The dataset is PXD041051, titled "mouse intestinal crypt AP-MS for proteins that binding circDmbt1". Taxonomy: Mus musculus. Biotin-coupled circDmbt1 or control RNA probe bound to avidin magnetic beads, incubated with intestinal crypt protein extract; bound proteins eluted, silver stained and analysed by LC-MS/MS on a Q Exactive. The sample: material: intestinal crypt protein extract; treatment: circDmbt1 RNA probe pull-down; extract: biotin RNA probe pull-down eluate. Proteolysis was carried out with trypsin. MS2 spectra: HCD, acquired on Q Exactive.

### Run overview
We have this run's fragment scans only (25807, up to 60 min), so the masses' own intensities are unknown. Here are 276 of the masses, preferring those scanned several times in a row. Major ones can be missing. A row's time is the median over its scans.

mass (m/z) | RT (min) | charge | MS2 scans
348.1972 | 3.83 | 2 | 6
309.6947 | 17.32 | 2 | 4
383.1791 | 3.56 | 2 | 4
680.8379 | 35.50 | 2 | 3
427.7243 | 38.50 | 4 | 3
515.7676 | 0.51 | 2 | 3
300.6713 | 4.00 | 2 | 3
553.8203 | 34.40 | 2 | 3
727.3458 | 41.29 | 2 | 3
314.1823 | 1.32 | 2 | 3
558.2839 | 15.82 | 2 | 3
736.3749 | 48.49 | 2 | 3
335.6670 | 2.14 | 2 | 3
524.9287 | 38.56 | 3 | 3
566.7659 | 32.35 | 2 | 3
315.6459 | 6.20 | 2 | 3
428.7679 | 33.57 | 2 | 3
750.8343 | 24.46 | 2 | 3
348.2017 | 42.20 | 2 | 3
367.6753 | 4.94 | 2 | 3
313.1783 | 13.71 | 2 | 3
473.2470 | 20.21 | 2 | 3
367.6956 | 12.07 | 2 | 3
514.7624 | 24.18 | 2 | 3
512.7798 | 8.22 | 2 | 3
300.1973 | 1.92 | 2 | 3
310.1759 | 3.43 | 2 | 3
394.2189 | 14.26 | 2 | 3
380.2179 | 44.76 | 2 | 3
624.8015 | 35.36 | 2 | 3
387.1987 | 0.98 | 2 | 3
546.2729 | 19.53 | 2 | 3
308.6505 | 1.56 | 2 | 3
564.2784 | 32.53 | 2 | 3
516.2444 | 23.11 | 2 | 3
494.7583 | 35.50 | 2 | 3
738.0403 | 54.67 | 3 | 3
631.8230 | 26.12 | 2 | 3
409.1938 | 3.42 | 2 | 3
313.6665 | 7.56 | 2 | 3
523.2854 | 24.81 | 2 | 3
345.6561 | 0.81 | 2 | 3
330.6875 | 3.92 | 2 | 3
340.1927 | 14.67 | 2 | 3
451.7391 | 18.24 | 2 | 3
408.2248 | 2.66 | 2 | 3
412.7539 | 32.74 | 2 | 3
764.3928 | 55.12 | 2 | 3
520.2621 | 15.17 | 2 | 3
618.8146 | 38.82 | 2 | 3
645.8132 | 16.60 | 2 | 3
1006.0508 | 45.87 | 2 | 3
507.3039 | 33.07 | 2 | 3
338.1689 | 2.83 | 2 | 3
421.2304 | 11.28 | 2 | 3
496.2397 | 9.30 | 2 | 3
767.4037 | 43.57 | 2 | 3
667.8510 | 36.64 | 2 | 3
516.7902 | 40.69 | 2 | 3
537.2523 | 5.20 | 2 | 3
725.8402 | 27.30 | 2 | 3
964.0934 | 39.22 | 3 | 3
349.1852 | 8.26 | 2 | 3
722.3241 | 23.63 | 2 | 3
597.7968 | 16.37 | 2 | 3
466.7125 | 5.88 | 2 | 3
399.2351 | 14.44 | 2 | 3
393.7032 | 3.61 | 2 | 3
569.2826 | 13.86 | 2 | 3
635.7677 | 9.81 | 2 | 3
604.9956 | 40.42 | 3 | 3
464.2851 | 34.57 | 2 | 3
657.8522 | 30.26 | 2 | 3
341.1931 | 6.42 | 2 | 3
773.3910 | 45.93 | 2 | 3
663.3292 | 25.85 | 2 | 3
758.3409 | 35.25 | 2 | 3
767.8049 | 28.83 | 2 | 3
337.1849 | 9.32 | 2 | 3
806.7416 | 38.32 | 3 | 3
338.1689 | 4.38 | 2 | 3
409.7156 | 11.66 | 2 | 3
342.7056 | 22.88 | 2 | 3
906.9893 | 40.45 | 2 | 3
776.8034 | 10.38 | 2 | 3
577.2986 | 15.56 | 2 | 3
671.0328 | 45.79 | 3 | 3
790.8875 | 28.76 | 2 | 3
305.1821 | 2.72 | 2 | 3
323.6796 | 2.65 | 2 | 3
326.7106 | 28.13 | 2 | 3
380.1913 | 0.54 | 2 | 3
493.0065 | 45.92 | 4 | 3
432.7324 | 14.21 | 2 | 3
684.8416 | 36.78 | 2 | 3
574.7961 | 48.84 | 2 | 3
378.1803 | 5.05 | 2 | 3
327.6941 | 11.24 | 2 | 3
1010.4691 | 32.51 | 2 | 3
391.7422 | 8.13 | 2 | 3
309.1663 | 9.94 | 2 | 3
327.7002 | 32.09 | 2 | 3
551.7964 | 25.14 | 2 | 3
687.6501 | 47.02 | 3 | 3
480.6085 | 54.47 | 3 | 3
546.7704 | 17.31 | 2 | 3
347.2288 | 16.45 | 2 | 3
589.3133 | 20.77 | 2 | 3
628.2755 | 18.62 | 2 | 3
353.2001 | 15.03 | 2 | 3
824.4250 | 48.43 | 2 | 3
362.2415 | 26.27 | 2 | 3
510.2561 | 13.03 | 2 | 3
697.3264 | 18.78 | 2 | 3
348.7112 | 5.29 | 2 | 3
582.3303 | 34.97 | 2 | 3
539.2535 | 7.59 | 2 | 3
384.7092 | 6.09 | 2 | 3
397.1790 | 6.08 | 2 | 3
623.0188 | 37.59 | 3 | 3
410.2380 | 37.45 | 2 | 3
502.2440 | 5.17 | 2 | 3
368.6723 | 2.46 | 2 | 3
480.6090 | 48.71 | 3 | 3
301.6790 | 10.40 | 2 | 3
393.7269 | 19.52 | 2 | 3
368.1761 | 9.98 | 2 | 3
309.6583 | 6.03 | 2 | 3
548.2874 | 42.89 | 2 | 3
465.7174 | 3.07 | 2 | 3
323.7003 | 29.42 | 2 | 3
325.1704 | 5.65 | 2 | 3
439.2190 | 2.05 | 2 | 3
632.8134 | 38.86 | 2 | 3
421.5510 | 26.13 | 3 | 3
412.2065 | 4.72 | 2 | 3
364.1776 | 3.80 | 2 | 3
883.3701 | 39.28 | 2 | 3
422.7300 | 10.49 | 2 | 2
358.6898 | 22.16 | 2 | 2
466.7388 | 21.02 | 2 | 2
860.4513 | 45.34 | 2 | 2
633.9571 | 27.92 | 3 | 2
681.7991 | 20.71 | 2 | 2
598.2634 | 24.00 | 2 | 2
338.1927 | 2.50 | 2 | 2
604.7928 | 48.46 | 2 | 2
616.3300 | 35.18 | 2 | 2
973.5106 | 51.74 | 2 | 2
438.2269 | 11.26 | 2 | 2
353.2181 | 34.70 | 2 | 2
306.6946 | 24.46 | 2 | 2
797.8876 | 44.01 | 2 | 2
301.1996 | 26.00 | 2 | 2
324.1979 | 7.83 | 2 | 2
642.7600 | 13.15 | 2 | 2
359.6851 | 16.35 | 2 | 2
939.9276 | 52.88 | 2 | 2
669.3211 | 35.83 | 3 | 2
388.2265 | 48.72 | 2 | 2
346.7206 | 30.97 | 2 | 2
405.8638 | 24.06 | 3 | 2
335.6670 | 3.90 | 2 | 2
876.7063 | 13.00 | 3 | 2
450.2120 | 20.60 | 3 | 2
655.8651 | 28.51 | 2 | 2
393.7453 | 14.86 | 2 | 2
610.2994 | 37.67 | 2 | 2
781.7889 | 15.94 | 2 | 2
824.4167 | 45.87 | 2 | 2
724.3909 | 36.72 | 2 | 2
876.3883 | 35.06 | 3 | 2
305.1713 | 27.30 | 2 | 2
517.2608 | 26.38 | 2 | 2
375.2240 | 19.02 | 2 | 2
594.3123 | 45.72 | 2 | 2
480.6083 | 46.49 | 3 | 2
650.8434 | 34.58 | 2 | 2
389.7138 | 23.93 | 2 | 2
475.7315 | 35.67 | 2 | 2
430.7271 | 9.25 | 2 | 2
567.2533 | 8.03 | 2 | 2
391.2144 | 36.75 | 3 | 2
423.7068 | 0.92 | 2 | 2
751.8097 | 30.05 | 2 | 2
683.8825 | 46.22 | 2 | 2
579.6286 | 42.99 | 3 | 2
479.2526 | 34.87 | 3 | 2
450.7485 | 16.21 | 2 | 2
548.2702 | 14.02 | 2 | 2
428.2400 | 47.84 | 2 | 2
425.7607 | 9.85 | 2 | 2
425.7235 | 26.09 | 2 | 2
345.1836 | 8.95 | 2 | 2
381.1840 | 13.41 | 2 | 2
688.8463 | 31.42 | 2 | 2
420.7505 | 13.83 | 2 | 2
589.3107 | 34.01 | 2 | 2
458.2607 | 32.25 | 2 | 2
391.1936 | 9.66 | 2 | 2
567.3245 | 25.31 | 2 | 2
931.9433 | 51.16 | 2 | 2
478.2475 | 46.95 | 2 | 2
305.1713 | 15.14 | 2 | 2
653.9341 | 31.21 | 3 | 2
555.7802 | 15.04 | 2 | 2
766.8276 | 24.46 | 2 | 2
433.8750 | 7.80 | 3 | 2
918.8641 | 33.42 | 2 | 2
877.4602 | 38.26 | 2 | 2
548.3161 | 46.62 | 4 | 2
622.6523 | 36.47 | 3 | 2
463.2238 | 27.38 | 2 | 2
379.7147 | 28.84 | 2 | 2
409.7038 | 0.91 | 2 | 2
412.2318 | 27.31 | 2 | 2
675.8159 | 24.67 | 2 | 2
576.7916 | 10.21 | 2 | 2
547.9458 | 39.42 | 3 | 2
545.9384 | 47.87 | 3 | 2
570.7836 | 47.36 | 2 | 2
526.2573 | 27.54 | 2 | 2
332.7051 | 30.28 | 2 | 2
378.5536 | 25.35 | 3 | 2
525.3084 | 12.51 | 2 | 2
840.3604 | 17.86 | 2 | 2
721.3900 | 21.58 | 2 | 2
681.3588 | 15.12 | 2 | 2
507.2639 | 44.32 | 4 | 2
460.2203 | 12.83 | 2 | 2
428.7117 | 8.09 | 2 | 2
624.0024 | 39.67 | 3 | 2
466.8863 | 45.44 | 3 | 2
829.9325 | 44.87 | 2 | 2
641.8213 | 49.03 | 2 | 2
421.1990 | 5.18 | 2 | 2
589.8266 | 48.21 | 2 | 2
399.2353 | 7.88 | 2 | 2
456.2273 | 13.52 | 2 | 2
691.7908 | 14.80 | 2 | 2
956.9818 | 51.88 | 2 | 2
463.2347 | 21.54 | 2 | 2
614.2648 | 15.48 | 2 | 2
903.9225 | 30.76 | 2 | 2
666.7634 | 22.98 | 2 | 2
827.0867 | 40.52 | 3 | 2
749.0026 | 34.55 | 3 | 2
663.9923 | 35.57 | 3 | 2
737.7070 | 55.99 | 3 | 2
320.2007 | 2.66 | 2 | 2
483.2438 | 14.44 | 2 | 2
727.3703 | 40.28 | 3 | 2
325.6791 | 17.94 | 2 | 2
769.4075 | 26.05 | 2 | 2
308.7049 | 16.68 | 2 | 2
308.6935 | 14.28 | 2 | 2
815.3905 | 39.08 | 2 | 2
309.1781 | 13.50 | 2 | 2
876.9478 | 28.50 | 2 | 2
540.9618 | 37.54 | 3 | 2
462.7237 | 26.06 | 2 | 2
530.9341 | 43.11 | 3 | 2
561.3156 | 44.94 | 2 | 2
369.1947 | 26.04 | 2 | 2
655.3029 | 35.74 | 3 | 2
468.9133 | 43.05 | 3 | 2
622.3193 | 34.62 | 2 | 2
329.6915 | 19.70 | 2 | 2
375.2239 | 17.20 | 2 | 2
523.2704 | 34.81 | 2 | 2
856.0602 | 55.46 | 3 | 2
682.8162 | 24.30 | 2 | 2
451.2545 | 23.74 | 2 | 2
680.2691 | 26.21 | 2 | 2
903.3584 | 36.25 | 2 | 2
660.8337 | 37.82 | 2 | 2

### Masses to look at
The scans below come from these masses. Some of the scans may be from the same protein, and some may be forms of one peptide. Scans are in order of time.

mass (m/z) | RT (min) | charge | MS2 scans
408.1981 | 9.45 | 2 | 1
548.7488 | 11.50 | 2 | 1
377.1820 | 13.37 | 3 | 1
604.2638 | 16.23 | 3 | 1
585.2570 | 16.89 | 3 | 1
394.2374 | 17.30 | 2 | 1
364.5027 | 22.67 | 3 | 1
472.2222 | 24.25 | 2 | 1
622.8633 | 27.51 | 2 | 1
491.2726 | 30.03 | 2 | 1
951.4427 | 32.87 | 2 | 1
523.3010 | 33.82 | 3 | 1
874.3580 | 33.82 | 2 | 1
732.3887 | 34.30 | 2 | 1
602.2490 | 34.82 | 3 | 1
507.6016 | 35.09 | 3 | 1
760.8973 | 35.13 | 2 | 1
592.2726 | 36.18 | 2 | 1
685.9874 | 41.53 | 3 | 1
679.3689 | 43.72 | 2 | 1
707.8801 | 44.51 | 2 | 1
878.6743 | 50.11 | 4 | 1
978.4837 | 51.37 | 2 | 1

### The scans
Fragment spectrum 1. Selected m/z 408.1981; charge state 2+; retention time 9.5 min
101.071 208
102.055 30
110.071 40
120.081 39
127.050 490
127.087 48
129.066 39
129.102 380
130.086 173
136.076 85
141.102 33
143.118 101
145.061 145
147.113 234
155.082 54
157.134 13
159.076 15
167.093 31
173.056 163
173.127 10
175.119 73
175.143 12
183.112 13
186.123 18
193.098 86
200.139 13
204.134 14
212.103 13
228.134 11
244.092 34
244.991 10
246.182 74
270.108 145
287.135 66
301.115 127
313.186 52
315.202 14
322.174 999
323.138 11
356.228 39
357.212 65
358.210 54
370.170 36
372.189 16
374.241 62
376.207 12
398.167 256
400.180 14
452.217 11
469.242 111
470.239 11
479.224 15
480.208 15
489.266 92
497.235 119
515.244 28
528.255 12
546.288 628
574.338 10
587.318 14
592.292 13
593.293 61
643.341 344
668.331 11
Peptide: GDPGDQVK (0.99)
Protein: Constitutive coactivator of PPAR-gamma-like protein 1 (FAM120A, Q6A0A9)
Explained peaks:
y1 147.113
y2 246.182
y3 374.241
y4 489.266
y5 546.288
y6 643.341
y6^2 322.174
b2 173.056
b3 270.108
y1-18 129.102
y1-17 130.086
y3-18 356.228
y3-17 357.212
a2 145.061
internal-PG-28 127.087
internal-PG 155.082
internal-QV-28 200.139
internal-QV 228.134
internal-DQ 244.092
internal-GDQ 301.115
internal-PGDQ 398.167
internal-GDQV 400.180
internal-PGDQV 497.235
Imm-Q 101.071

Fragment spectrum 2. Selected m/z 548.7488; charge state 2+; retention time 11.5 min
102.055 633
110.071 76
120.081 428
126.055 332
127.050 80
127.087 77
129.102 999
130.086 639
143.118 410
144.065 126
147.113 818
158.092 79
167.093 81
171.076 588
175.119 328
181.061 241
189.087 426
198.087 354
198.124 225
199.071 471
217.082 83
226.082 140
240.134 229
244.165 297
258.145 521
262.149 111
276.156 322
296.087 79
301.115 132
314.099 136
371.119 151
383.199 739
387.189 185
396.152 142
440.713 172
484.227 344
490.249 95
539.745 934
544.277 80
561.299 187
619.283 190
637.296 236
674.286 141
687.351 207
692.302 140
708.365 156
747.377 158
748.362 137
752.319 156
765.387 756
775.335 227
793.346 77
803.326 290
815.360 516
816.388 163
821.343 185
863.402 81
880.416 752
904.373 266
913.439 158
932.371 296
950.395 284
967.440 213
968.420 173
Peptide: ESDGFREEK (0.99)
Protein: Bcl-2-associated transcription factor 1 (Bclaf1, Q8K019)
Explained peaks:
y1 147.113
y2 276.156
y4 561.299
y5 708.365
y6 765.387
y6^2 383.199
y7 880.416
y7^2 440.713
y8 967.440
y8^2 484.227
b2 217.082
b6 692.302
b7 821.343
b8 950.395
y1-18 129.102
y1-17 130.086
y2-18 258.145
y3-18 387.189
y4-17 544.277
y6-18 747.377
y6-17 748.362
y7-17 863.402
b2-18 199.071
b3-18 314.099
b4-18 371.119
b6-18 674.286
b7-18 803.326
b8-18 932.371
a1 102.055
a2 189.087
a7 793.346
precursor-18^2 539.745
Imm-F 120.081

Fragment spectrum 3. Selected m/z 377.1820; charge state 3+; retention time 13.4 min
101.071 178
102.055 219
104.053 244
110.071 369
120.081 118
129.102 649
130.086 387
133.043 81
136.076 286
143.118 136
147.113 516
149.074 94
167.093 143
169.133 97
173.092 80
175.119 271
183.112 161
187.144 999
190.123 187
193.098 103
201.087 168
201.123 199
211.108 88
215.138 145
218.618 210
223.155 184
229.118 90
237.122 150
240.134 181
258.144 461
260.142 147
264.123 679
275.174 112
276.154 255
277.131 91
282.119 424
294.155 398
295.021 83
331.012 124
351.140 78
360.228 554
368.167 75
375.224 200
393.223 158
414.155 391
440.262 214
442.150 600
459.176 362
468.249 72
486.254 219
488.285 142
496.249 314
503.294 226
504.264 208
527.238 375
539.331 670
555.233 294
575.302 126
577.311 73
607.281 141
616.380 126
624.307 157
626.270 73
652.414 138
Peptide: SH[Carbamidomethyl]C[Carbamidomethyl]IAEVEK (0.40); alternatively [Carbamidomethyl]-SHC[Carbamidomethyl]IAEVEK (0.35)
Localization is not certain.
Protein: Albumin (ALB, P02769, Bos taurus), a common contaminant, if the peptide is right
Explained peaks (first sequence):
y1 147.113
y2 276.154
y3 375.224
y4 504.264
y5 575.302
b2 282.119
b3 442.150
b4 555.233
b5 626.270
y1-18 129.102
y1-17 130.086
y2-18 258.144
y4-18 486.254
a3 414.155
a4 527.238
Imm-E 102.055
Imm-H 110.071
Imm-C(cam) 133.043

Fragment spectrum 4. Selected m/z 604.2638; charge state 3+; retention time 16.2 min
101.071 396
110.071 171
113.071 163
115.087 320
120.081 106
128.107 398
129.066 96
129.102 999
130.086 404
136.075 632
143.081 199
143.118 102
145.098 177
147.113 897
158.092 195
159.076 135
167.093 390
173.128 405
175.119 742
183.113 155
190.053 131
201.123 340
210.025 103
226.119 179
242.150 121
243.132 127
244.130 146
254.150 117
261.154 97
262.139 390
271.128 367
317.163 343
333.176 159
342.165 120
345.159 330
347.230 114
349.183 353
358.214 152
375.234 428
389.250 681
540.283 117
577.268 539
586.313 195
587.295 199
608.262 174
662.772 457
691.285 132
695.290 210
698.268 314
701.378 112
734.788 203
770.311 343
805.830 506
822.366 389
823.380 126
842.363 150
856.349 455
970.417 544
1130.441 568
Peptide: VTAASGH[Carbamidomethyl]C[Carbamidomethyl]GAFSGSDSSR (0.90)
Protein: Constitutive coactivator of PPAR-gamma-like protein 1 (FAM120A, Q6A0A9)
Explained peaks:
y1 175.119
y3 349.183
y6 608.262
y7 695.290
y8 842.363
y10 970.417
y11 1130.441
y12^2 662.772
y13^2 691.285
y14^2 734.788
y15^2 770.311
y16^2 805.830
y17^2 856.349
b2 201.123
y1-17 158.092
b2-18 183.113
b3-18 254.150
a2 173.128
internal-TAA-18 226.119
internal-TAA 244.130
Imm-H 110.071
Imm-F 120.081

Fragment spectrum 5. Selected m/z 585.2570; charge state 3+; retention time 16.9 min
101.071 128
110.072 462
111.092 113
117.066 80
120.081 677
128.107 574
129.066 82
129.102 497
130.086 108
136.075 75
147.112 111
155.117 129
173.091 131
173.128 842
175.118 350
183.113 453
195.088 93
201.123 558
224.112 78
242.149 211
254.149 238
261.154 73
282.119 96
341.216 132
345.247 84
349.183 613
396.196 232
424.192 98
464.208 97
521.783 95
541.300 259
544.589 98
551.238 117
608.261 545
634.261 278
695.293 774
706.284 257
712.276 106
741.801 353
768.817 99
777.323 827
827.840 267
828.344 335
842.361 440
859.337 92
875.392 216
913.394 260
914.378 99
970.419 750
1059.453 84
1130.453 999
Relative to scan 4, the neutral mass is about 57.02 Da lighter. Recurring here: scan 4's b2, y1, y3, y6, y7, y8, y10 and y11. Moved by the same mass, divided by the ion's charge: scan 4's y12^2 to 634.261, y14^2 to 706.284, y15^2 to 741.801, y16^2 to 777.323, y17^2 to 827.840.
Peptide: VTAASGHC[Carbamidomethyl]GAFSGSDSSR (0.99)
Protein: Constitutive coactivator of PPAR-gamma-like protein 1 (FAM120A, Q6A0A9)
Explained peaks:
y1 175.118
y3 349.183
y4 464.208
y5 551.238
y6 608.261
y7 695.293
y8 842.361
y9 913.394
y10 970.419
y11 1130.453
y12^2 634.261
y14^2 706.284
y15^2 741.801
y16^2 777.323
y17^2 827.840
b2 201.123
b11 1059.453
y16-17^2 768.817
b2-18 183.113
b3-18 254.149
a2 173.128
internal-GA-28 101.071
internal-GA 129.066
internal-TA 173.091
internal-GH 195.088
internal-SGH 282.119
Imm-H 110.072
Imm-F 120.081
y17^2+i 828.344

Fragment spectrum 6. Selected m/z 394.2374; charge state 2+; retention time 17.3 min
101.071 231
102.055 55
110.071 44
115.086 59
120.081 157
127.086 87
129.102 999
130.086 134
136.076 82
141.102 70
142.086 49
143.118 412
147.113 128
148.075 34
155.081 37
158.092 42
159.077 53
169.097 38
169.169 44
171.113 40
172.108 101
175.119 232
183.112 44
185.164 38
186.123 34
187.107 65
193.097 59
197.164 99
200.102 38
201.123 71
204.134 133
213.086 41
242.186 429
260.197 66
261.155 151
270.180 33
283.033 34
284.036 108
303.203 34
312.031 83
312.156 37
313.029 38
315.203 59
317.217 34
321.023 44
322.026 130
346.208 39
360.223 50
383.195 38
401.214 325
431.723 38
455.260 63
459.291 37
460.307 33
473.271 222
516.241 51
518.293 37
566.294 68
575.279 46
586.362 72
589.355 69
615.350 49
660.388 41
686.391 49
Peptide: TVQAALGK (0.50)
Explained peaks:
y1 147.113
y2 204.134
y3 317.217
y5 459.291
b2 201.123
y1-18 129.102
y1-17 130.086
y2-18 186.123
y2-17 187.107
b2-18 183.112
b3-17 312.156
b4-17 383.195
Imm-Q 101.071

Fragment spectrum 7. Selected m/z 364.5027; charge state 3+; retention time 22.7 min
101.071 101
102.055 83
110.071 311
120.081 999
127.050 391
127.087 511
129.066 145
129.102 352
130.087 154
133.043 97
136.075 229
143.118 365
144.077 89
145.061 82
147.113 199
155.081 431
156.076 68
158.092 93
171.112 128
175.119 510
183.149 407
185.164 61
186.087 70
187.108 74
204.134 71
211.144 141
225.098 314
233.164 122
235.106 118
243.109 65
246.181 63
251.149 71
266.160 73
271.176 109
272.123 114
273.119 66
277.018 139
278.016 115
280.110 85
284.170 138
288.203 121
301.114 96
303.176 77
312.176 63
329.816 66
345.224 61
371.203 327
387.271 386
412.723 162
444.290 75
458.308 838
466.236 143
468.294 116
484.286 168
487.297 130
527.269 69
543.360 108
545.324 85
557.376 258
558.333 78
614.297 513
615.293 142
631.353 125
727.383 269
Peptide: [Carbamidomethyl]-NEC[Carbamidomethyl]FLSHK (0.65); alternatively NE[Carbamidomethyl]C[Carbamidomethyl]FLSHK (0.05)
Localization is not certain.
Protein: Albumin (ALB, P02769, Bos taurus), a common contaminant, if the peptide is right
Explained peaks (first sequence):
y1 147.113
y2 284.170
y3 371.203
y4 484.286
y5 631.353
b2 301.114
y1-18 129.102
y1-17 130.087
y2-18 266.160
a1 144.077
a2 273.119
Imm-E 102.055
Imm-H 110.071
Imm-F 120.081
Imm-C(cam) 133.043

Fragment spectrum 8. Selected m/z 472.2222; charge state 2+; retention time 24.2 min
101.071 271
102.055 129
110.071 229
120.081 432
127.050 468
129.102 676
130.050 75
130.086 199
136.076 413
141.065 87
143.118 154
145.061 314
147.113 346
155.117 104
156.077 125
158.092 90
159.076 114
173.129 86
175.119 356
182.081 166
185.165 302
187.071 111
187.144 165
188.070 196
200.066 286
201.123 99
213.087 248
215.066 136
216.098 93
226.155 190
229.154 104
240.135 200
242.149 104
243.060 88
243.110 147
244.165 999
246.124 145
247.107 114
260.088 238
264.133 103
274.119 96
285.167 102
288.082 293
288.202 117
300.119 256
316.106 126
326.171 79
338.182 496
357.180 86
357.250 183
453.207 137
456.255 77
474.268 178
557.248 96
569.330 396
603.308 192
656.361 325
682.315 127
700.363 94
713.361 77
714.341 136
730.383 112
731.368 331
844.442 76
Peptide: [Carbamidomethyl]-DDSPDLPK (0.70)
Protein: Albumin (ALB, P02769, Bos taurus), a common contaminant, if the peptide is right
Explained peaks:
y1 147.113
y2 244.165
y3 357.250
y5 569.330
y5^2 285.167
y6 656.361
b2 288.082
y1-18 129.102
y1-17 130.086
y2-18 226.155
a1 145.061
a2 260.088
internal-DSP 300.119
internal-PDL 326.171

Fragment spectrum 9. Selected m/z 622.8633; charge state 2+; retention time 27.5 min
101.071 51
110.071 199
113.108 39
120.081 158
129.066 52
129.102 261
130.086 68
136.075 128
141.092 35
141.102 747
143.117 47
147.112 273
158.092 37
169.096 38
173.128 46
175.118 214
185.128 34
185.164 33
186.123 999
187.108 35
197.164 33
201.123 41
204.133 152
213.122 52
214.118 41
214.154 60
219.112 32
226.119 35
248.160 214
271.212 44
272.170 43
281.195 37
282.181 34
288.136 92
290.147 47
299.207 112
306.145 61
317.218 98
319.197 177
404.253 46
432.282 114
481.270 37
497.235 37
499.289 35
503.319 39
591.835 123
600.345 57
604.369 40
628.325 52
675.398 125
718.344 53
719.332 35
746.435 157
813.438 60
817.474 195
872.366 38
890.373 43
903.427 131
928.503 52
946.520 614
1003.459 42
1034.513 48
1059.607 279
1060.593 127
Peptide: [Carbamidomethyl]-KLEAAATALATK (0.85)
Protein: Large ribosomal subunit protein uL4 (Rpl4, Q9D8E6)
Explained peaks:
y1 147.112
y2 248.160
y3 319.197
y4 432.282
y5 503.319
y6 604.369
y7 675.398
y8 746.435
y9 817.474
y10 946.520
y11 1059.607
b1 186.123
b2 299.207
b4 499.289
b8 813.438
y1-18 129.102
y1-17 130.086
y10-18 928.503
b2-18 281.195
b2-17 282.181
b4-18 481.270
a2 271.212
internal-AL 185.128
internal-AAA 214.118

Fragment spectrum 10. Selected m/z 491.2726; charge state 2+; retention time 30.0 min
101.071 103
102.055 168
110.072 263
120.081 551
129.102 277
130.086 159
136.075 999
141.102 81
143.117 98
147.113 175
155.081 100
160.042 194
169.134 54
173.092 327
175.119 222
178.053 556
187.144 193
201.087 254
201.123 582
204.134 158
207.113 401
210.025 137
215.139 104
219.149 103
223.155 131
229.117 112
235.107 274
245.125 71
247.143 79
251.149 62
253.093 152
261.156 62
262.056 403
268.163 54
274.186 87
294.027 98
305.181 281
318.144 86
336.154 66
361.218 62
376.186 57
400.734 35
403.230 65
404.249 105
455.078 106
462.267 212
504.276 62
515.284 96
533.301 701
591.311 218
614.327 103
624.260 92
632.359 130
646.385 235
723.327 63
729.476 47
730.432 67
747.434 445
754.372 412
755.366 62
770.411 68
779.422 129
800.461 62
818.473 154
Peptide: YATLATVSR (0.99)
Protein: Cytoplasmic dynein 1 heavy chain 1 (Dync1h1, Q9JHU4)
Explained peaks:
y1 175.119
y3 361.218
y4 462.267
y5 533.301
y6 646.385
y7 747.434
y8 818.473
b2 235.107
b3 336.154
y2-17 245.125
y8-18 800.461
y8-18^2 400.734
b3-18 318.144
a2 207.113
Imm-Y 136.075

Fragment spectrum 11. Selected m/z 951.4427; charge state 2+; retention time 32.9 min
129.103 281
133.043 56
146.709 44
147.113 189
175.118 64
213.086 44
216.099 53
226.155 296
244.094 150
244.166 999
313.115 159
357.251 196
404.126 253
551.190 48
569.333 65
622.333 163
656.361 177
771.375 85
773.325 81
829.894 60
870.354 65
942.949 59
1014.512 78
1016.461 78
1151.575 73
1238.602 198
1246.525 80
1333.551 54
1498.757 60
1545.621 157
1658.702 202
Peptide: NEC[Carbamidomethyl]FLSHKDDSPDLPK (0.99)
Protein: Albumin (ALB, P02769, Bos taurus), a common contaminant
Explained peaks:
y1 147.113
y2 244.166
y3 357.251
y5 569.333
y6 656.361
y7 771.375
y9 1014.512
y10 1151.575
y11 1238.602
y13 1498.757
y14^2 829.894
b2 244.094
b3 404.126
b4 551.190
b8 1016.461
b10 1246.525
b11 1333.551
b13 1545.621
b13^2 773.325
b14 1658.702
y1-18 129.103
y2-18 226.155
b7-18 870.354
a2 216.099
internal-PD 213.086
Imm-C(cam) 133.043

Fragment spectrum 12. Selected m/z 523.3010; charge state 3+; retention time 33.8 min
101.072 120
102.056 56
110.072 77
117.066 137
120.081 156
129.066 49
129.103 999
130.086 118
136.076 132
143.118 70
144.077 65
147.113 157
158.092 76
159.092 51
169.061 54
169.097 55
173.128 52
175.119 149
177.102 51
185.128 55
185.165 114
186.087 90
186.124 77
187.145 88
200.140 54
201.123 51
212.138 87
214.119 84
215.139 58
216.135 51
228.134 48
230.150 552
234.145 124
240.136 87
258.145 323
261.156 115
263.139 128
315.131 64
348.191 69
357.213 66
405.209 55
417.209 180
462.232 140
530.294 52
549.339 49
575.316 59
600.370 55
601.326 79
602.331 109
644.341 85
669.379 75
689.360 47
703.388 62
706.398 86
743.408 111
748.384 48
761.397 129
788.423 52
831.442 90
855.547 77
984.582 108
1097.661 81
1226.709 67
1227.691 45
Peptide: [Carbamidomethyl]-VGQEIEVRPGIVSK (0.85)
Protein: Eukaryotic translation initiation factor 2 subunit 3, X-linked (Eif2s3x, Q9Z0N1) (or a close relative)
Explained peaks:
y1 147.113
y2 234.145
y6 600.370
y8 855.547
y9 984.582
y10 1097.661
y10^2 549.339
y11 1226.709
y13^2 706.398
b2 214.119
y1-17 130.086
y2-18 216.135
y4-17^2 215.139
y12-17^2 669.379
a1 129.103
a2 186.124
internal-GQE 315.131
internal-GIVS 357.213
Imm-Q 101.072
Imm-E 102.056

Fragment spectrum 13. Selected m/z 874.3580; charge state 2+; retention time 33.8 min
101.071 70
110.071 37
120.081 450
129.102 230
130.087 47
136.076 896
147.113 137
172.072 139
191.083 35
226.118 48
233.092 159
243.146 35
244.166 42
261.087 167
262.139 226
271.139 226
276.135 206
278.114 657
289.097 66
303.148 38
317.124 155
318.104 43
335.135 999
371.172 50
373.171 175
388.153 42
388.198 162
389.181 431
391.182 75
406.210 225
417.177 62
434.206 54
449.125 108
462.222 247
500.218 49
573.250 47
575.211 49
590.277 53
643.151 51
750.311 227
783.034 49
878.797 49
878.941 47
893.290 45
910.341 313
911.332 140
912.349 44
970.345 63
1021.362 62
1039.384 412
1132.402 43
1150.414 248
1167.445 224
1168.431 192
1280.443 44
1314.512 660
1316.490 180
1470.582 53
Peptide: YNGVFQEC[Carbamidomethyl]C[Carbamidomethyl]QAEDK (0.99)
Protein: Albumin (ALB, P02769, Bos taurus), a common contaminant
Explained peaks:
y1 147.113
y2 262.139
y3 391.182
y4 462.222
y5 590.277
y6 750.311
y7 910.341
y8 1039.384
y9 1167.445
y10 1314.512
b2 278.114
b3 335.135
b4 434.206
y1-18 129.102
y1-17 130.087
y3-18 373.171
y5-17 573.250
y8-18 1021.362
y9-17 1150.414
b2-17 261.087
b3-18 317.124
b3-17 318.104
b4-17 417.177
a4 406.210
internal-NG 172.072
internal-NGV 271.139
internal-FQ 276.135
internal-C[Carbamidomethyl]Q 289.097
internal-C[Carbamidomethyl]C[Carbamidomethyl]Q 449.125
Imm-Q 101.071
Imm-F 120.081
Imm-Y 136.076

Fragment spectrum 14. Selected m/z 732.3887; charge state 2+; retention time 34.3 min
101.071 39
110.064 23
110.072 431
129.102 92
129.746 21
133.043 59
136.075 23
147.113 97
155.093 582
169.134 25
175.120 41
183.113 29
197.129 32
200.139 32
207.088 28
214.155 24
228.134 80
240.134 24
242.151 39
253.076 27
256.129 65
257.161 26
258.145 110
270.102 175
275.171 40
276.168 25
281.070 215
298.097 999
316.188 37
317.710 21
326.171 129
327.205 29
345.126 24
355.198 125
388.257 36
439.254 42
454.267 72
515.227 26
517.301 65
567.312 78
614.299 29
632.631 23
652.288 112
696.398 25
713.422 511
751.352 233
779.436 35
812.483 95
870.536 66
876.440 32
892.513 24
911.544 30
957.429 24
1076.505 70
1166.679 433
Peptide: HC[Carbamidomethyl]PSAVVPVELQK (0.99)
Protein: Constitutive coactivator of PPAR-gamma-like protein 1 (FAM120A, Q6A0A9)
Explained peaks:
y1 147.113
y2 275.171
y3 388.257
y4 517.301
y6 713.422
y7 812.483
y8 911.544
y11 1166.679
b2 298.097
b6 652.288
b7 751.352
b10 1076.505
y1-18 129.102
y2-18 257.161
y2-17 258.145
y6-17 696.398
a2 270.102
internal-VP-28 169.134
internal-VP 197.129
internal-LQ-28 214.155
internal-LQ 242.151
internal-PSA 256.129
internal-PVE 326.171
internal-C[Carbamidomethyl]PS 345.126
internal-PSAV 355.198
internal-PVEL 439.254
internal-PSAVV 454.267
internal-PVELQ 567.312
Imm-Q 101.071
Imm-H 110.072
Imm-C(cam) 133.043

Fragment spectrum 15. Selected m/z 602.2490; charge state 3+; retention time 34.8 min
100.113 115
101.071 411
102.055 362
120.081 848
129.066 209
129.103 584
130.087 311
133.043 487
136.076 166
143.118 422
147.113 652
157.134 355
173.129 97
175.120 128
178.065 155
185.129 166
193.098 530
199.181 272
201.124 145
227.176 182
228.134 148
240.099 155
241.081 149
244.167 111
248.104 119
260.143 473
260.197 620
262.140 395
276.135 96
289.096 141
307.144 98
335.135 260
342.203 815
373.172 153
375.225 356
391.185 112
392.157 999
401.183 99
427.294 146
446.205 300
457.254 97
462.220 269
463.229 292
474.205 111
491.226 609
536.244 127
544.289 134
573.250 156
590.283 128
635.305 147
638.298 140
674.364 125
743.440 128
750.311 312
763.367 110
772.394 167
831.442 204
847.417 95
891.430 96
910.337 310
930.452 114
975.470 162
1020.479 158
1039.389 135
Compared with scan 13, the neutral mass is about 57.02 Da heavier. Recurring here: that scan's y1, y2, y3, y4, y5, y6, y7 and y8. Moved by the same mass: scan 13's b2 to 335.135, b3 to 392.157, b4 to 491.226.
Peptide: [Carbamidomethyl]-YNGVFQEC[Carbamidomethyl]C[Carbamidomethyl]QAEDK (0.75)
Protein: Albumin (ALB, P02769, Bos taurus), a common contaminant, if the peptide is right
Explained peaks:
y1 147.113
y2 262.140
y3 391.185
y4 462.220
y5 590.283
y6 750.311
y7 910.337
y8 1039.389
b2 335.135
b3 392.157
b4 491.226
b5 638.298
y1-18 129.103
y1-17 130.087
y3-18 373.172
y5-17 573.250
b4-17 474.205
a1 193.098
a2 307.144
a4 463.229
internal-FQ 276.135
internal-C[Carbamidomethyl]Q 289.096
Imm-Q 101.071
Imm-E 102.055
Imm-F 120.081
Imm-C(cam) 133.043
Imm-Y 136.076

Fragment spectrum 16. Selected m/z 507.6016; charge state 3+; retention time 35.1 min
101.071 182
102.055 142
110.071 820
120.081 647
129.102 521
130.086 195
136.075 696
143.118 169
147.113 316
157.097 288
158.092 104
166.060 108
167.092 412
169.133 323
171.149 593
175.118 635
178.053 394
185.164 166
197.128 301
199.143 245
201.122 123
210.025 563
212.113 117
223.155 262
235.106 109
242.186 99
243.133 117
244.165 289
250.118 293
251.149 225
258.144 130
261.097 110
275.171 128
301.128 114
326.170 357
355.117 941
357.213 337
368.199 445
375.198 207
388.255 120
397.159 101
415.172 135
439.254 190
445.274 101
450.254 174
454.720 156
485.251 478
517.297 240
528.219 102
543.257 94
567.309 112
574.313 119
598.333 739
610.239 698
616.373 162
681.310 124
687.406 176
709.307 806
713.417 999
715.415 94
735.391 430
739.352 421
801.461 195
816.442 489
Relative to scan 14, this peptide measures about 57.02 Da heavier. Shared peaks include that scan's y1, y2, y3, y4 and y6. Shifted by that mass: scan 14's b2 to 355.117, b6 to 709.307.
Peptide: H[Carbamidomethyl]C[Carbamidomethyl]PSAVVPVELQK (0.50); alternatively [Carbamidomethyl]-HC[Carbamidomethyl]PSAVVPVELQK (0.40)
Localization is not certain.
Protein: Constitutive coactivator of PPAR-gamma-like protein 1 (FAM120A, Q6A0A9)
Explained peaks (first sequence):
y1 147.113
y2 275.171
y3 388.255
y4 517.297
y6 713.417
y6^2 357.213
b2 355.117
b5 610.239
b6 709.307
y1-18 129.102
y1-17 130.086
y2-17 258.144
b4-18^2 261.097
a1 167.092
a6 681.310
internal-PVE 326.170
internal-PVEL 439.254
internal-PVELQ 567.309
Imm-Q 101.071
Imm-E 102.055
Imm-H 110.071

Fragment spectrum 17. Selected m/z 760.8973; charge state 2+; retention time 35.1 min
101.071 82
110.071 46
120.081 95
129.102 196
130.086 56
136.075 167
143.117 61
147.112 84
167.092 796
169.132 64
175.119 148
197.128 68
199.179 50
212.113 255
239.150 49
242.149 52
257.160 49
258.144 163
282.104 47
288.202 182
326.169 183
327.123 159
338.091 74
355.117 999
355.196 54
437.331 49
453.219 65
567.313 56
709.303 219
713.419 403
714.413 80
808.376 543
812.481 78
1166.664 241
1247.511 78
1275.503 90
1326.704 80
Relative to scan 14, the neutral mass is about 57.02 Da heavier. Recurring here: scan 14's y1, y6, y7 and y11. Moved by the same mass: scan 14's b2 to 355.117, b6 to 709.303, b7 to 808.376.
Peptide: H[Carbamidomethyl]C[Carbamidomethyl]PSAVVPVELQK (0.50); alternatively [Carbamidomethyl]-HC[Carbamidomethyl]PSAVVPVELQK (0.40)
Localization is not certain.
Protein: Constitutive coactivator of PPAR-gamma-like protein 1 (FAM120A, Q6A0A9)
Explained peaks (first sequence):
y1 147.112
y6 713.419
y7 812.481
y11 1166.664
y12 1326.704
b2 355.117
b6 709.303
b7 808.376
b8^2 453.219
y1-18 129.102
y1-17 130.086
y2-18 257.160
y2-17 258.144
a1 167.092
a2 327.123
internal-VP-28 169.132
internal-VP 197.128
internal-LQ 242.149
internal-PVE 326.169
internal-PSAV 355.196
internal-PVELQ 567.313
Imm-Q 101.071
Imm-H 110.071

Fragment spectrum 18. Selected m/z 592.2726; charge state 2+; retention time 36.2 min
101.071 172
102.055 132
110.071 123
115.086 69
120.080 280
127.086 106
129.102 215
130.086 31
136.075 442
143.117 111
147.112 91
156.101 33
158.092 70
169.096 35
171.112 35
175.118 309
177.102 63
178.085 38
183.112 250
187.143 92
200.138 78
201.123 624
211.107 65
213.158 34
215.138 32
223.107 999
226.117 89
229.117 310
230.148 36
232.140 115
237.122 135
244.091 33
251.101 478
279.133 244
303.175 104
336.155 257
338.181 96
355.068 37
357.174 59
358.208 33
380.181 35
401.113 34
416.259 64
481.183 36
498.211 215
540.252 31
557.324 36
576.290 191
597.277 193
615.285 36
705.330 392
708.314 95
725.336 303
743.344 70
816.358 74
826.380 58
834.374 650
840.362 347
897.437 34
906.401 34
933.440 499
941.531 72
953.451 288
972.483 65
Peptide: SLEENLC[Carbamidomethyl]YR (0.98)
Protein: Testis-specific gene 10 protein (Tsga10, Q6NY15)
Explained peaks:
y1 175.118
y2 338.181
y3 498.211
y5 725.336
b2 201.123
y1-17 158.092
y3-17 481.183
y5-17 708.314
b2-18 183.112
internal-ENL 357.174
Imm-E 102.055
Imm-Y 136.075

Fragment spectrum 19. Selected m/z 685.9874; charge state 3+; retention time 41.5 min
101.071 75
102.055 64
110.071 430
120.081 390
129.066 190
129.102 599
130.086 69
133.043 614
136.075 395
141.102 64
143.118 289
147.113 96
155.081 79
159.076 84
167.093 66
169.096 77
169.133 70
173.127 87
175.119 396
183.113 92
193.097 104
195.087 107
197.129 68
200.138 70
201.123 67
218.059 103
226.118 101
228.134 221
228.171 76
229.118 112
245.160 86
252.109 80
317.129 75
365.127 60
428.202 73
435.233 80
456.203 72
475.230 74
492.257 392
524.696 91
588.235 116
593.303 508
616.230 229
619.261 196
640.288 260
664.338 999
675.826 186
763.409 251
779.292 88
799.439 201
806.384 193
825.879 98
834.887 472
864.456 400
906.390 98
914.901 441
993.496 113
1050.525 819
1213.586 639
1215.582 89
Peptide: AGVC[Carbamidomethyl]GFGGHYGETVATGPYR (0.90)
Protein: Constitutive coactivator of PPAR-gamma-like protein 1 (FAM120A, Q6A0A9)
Explained peaks:
y1 175.119
y3 435.233
y4 492.257
y5 593.303
y6 664.338
y7 763.409
y8 864.456
y9 993.496
y10 1050.525
y11 1213.586
y12^2 675.826
y15^2 806.384
y16^2 834.887
y17^2 914.901
b2 129.066
b3 228.134
y4-17 475.230
y16-18^2 825.879
y17-17^2 906.390
a2 101.071
a3 200.138
internal-GP 155.081
internal-TG 159.076
internal-GH-28 167.093
internal-TV-28 173.127
internal-TV-18 183.113
internal-GH 195.087
internal-TV 201.123
internal-C[Carbamidomethyl]G 218.059
internal-GGH 252.109
internal-GVC[Carbamidomethyl] 317.129
internal-C[Carbamidomethyl]GF 365.127
Imm-E 102.055
Imm-H 110.071
Imm-F 120.081
Imm-C(cam) 133.043
Imm-Y 136.075

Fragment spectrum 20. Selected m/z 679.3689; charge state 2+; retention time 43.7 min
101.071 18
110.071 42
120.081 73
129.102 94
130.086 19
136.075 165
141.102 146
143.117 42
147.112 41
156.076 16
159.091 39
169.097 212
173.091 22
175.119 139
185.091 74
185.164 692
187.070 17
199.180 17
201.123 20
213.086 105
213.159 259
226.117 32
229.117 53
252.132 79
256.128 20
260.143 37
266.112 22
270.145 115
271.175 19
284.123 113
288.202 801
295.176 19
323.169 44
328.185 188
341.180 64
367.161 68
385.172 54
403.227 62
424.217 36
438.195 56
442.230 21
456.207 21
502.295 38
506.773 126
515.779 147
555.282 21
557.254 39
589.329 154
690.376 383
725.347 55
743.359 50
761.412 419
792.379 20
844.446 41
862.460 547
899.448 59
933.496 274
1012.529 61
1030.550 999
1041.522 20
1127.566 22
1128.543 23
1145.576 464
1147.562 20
Peptide: VIDPATATSVDLR (0.99)
Protein: T-complex protein 1 subunit delta (Cct4, P80315)
Explained peaks:
y1 175.119
y2 288.202
y3 403.227
y4 502.295
y5 589.329
y6 690.376
y7 761.412
y8 862.460
y9 933.496
y10 1030.550
y10^2 515.779
y11 1145.576
b2 213.159
b3 328.185
y2-17 271.175
y8-18 844.446
y10-18 1012.529
y10-18^2 506.773
y11-18 1127.566
y11-17 1128.543
a2 185.164
internal-PA-28 141.102
internal-PA 169.097
internal-AT 173.091
internal-DP-28 185.091
internal-ID-28 201.123
internal-DP 213.086
internal-ID 229.117
internal-PAT-18 252.132
internal-PAT 270.145
internal-DPA 284.123
internal-PATA 341.180
internal-DPAT 385.172
internal-PATAT 442.230

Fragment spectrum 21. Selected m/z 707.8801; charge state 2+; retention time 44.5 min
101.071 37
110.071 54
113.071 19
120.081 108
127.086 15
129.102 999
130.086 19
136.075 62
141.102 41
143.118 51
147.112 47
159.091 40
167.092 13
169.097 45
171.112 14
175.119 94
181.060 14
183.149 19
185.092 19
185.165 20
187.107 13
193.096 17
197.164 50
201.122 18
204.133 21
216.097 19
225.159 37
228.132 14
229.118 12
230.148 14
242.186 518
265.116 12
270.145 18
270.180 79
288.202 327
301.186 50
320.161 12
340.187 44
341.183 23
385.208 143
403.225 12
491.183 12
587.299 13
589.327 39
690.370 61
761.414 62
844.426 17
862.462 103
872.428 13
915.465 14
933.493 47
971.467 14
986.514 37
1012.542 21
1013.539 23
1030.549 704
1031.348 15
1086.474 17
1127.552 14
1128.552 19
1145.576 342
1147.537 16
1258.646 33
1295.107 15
Relative to scan 20, this peptide measures about 57.02 Da heavier. The peaks in common include that scan's y3, y5, y6, y7, y8, y9, y10 and y11. Shifted by that mass: that scan's b2 to 270.180, b3 to 385.208.
Peptide: [Carbamidomethyl]-VIDPATATSVDLR (0.85)
Protein: T-complex protein 1 subunit delta (Cct4, P80315)
Explained peaks:
y1 175.119
y2 288.202
y3 403.225
y5 589.327
y6 690.370
y7 761.414
y8 862.462
y9 933.493
y10 1030.549
y11 1145.576
y12 1258.646
b2 270.180
b3 385.208
b10 1012.542
b11 1127.552
y10-17 1013.539
y11-17 1128.552
a1 129.102
a2 242.186
internal-PA-28 141.102
internal-PA 169.097
internal-SV 187.107
internal-ID-28 201.122
internal-ID 229.118
internal-PAT 270.145
internal-PATA 341.183

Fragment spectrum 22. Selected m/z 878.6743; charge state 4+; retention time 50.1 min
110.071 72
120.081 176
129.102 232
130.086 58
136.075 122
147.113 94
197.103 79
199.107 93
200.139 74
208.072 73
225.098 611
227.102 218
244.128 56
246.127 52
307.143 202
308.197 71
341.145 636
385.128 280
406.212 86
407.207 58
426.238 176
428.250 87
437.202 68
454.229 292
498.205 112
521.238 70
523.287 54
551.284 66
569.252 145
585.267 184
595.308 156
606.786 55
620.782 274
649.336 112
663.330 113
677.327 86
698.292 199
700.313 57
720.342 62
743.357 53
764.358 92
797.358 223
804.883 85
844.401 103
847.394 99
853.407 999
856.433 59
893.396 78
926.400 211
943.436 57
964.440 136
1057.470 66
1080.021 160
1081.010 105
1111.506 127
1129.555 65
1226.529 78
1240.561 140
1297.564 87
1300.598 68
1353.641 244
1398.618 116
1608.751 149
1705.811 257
Peptide: SHC[Carbamidomethyl]IAEVEKDAIPENLPPLTADFAEDKDVC[Carbamidomethyl]K (0.99)
Protein: Albumin (ALB, P02769, Bos taurus), a common contaminant
Explained peaks:
y1 147.113
y2 307.143
y3 406.212
y4 521.238
y5 649.336
y6 764.358
y7 893.396
y8 964.440
y9 1111.506
y10 1226.529
y11 1297.564
y12 1398.618
y14 1608.751
y14^2 804.883
y15 1705.811
y15^2 853.407
y19^2 1080.021
y19^3 720.342
b2 225.098
b3 385.128
b4 498.205
b5 569.252
b6 698.292
b7 797.358
b8 926.400
b10^2 585.267
b11 1240.561
b11^2 620.782
b12 1353.641
b12^2 677.327
b15^2 847.394
y1-18 129.102
y1-17 130.086
y15-18^2 844.401
a2 197.103
internal-PE-28 199.107
internal-PE 227.102
internal-KD 244.128
internal-LPP 308.197
internal-PEN 341.145
internal-KDAI 428.250
internal-IPEN 454.229
internal-PENLP 551.284
internal-PPLTAD 595.308
Imm-H 110.071
Imm-F 120.081

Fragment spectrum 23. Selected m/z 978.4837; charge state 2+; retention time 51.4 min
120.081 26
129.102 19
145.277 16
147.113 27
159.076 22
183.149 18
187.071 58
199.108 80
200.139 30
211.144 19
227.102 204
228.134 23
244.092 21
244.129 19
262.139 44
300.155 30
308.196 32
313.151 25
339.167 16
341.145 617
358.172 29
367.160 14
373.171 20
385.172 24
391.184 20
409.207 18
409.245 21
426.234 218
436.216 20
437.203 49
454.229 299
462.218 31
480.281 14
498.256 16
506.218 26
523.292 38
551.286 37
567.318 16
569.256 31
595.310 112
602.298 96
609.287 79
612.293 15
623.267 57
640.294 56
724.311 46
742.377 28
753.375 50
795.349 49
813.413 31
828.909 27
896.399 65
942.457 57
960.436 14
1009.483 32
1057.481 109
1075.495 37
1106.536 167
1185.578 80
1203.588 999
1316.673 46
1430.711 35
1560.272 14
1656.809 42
Peptide: DAIPENLPPLTADFAEDK (0.99)
Protein: Albumin (ALB, P02769, Bos taurus), a common contaminant
Explained peaks:
y1 147.113
y2 262.139
y3 391.184
y4 462.218
y5 609.287
y6 724.311
y7 795.349
y8 896.399
y9 1009.483
y10 1106.536
y11 1203.588
y11^2 602.298
y12 1316.673
y13 1430.711
y15 1656.809
y15^2 828.909
b2 187.071
b3 300.155
b6 640.294
b7 753.375
y1-18 129.102
y2-18 244.129
y3-18 373.171
y11-18 1185.578
b6-17 623.267
a2 159.076
internal-IP-28 183.149
internal-PE-28 199.108
internal-NL-28 200.139
internal-IP 211.144
internal-PE 227.102
internal-NL 228.134
internal-EN 244.092
internal-LPP 308.196
internal-PEN 341.145
internal-PPLT 409.245
internal-IPEN 454.229
internal-PPLTA 480.281
internal-PLTAD 498.256
internal-PENLP 551.286
internal-PPLTAD 595.310
Imm-F 120.081

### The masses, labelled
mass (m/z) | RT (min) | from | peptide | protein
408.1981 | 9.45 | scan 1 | GDPGDQVK | FAM120A
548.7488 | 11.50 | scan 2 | ESDGFREEK | Bclaf1
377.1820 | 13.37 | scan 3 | SH[Carbamidomethyl]C[Carbamidomethyl]IAEVEK (only a guess) | ALB of Bos taurus, a contaminant, if the peptide is right
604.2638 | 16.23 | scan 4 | VTAASGH[Carbamidomethyl]C[Carbamidomethyl]GAFSGSDSSR | FAM120A
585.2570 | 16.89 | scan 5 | VTAASGHC[Carbamidomethyl]GAFSGSDSSR | FAM120A
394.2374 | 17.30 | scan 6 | TVQAALGK (only a guess) | -
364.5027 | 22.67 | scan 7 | [Carbamidomethyl]-NEC[Carbamidomethyl]FLSHK (uncertain) | ALB of Bos taurus, a contaminant, if the peptide is right
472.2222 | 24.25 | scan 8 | [Carbamidomethyl]-DDSPDLPK (uncertain) | ALB of Bos taurus, a contaminant, if the peptide is right
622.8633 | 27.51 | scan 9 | [Carbamidomethyl]-KLEAAATALATK | Rpl4
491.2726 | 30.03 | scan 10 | YATLATVSR | Dync1h1
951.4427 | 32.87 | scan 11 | NEC[Carbamidomethyl]FLSHKDDSPDLPK | ALB of Bos taurus, a contaminant
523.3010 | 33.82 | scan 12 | [Carbamidomethyl]-VGQEIEVRPGIVSK | Eif2s3x (or a close relative)
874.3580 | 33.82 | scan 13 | YNGVFQEC[Carbamidomethyl]C[Carbamidomethyl]QAEDK | ALB of Bos taurus, a contaminant
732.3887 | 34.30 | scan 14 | HC[Carbamidomethyl]PSAVVPVELQK | FAM120A
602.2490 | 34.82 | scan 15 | [Carbamidomethyl]-YNGVFQEC[Carbamidomethyl]C[Carbamidomethyl]QAEDK (uncertain) | ALB of Bos taurus, a contaminant, if the peptide is right
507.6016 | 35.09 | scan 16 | H[Carbamidomethyl]C[Carbamidomethyl]PSAVVPVELQK (site uncertain) | FAM120A
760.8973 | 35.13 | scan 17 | H[Carbamidomethyl]C[Carbamidomethyl]PSAVVPVELQK (site uncertain) | FAM120A
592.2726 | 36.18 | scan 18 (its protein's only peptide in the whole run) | SLEENLC[Carbamidomethyl]YR | Tsga10 (rests on one peptide)
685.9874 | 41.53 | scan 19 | AGVC[Carbamidomethyl]GFGGHYGETVATGPYR | FAM120A
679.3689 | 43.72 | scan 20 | VIDPATATSVDLR | Cct4
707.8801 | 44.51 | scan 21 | [Carbamidomethyl]-VIDPATATSVDLR | Cct4
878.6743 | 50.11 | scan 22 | SHC[Carbamidomethyl]IAEVEKDAIPENLPPLTADFAEDKDVC[Carbamidomethyl]K | ALB of Bos taurus, a contaminant
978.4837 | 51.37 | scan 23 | DAIPENLPPLTADFAEDK | ALB of Bos taurus, a contaminant

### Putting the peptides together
- Scans 1, 4, 5, 14, 16, 17 and 19: 4 peptides of Constitutive coactivator of PPAR-gamma-like protein 1 (FAM120A, Q6A0A9). These scans cover residues 13-25, 493-500, 887-906 and 910-927 of its 1112 residues.
- Scans 11, 13, 22 and 23: 4 peptides of Albumin (ALB, P02769, Bos taurus), a common contaminant. These scans cover residues 123-138, 184-197 and 310-340 of its 607 residues. Scans 3, 7, 8 and 15 may belong here too.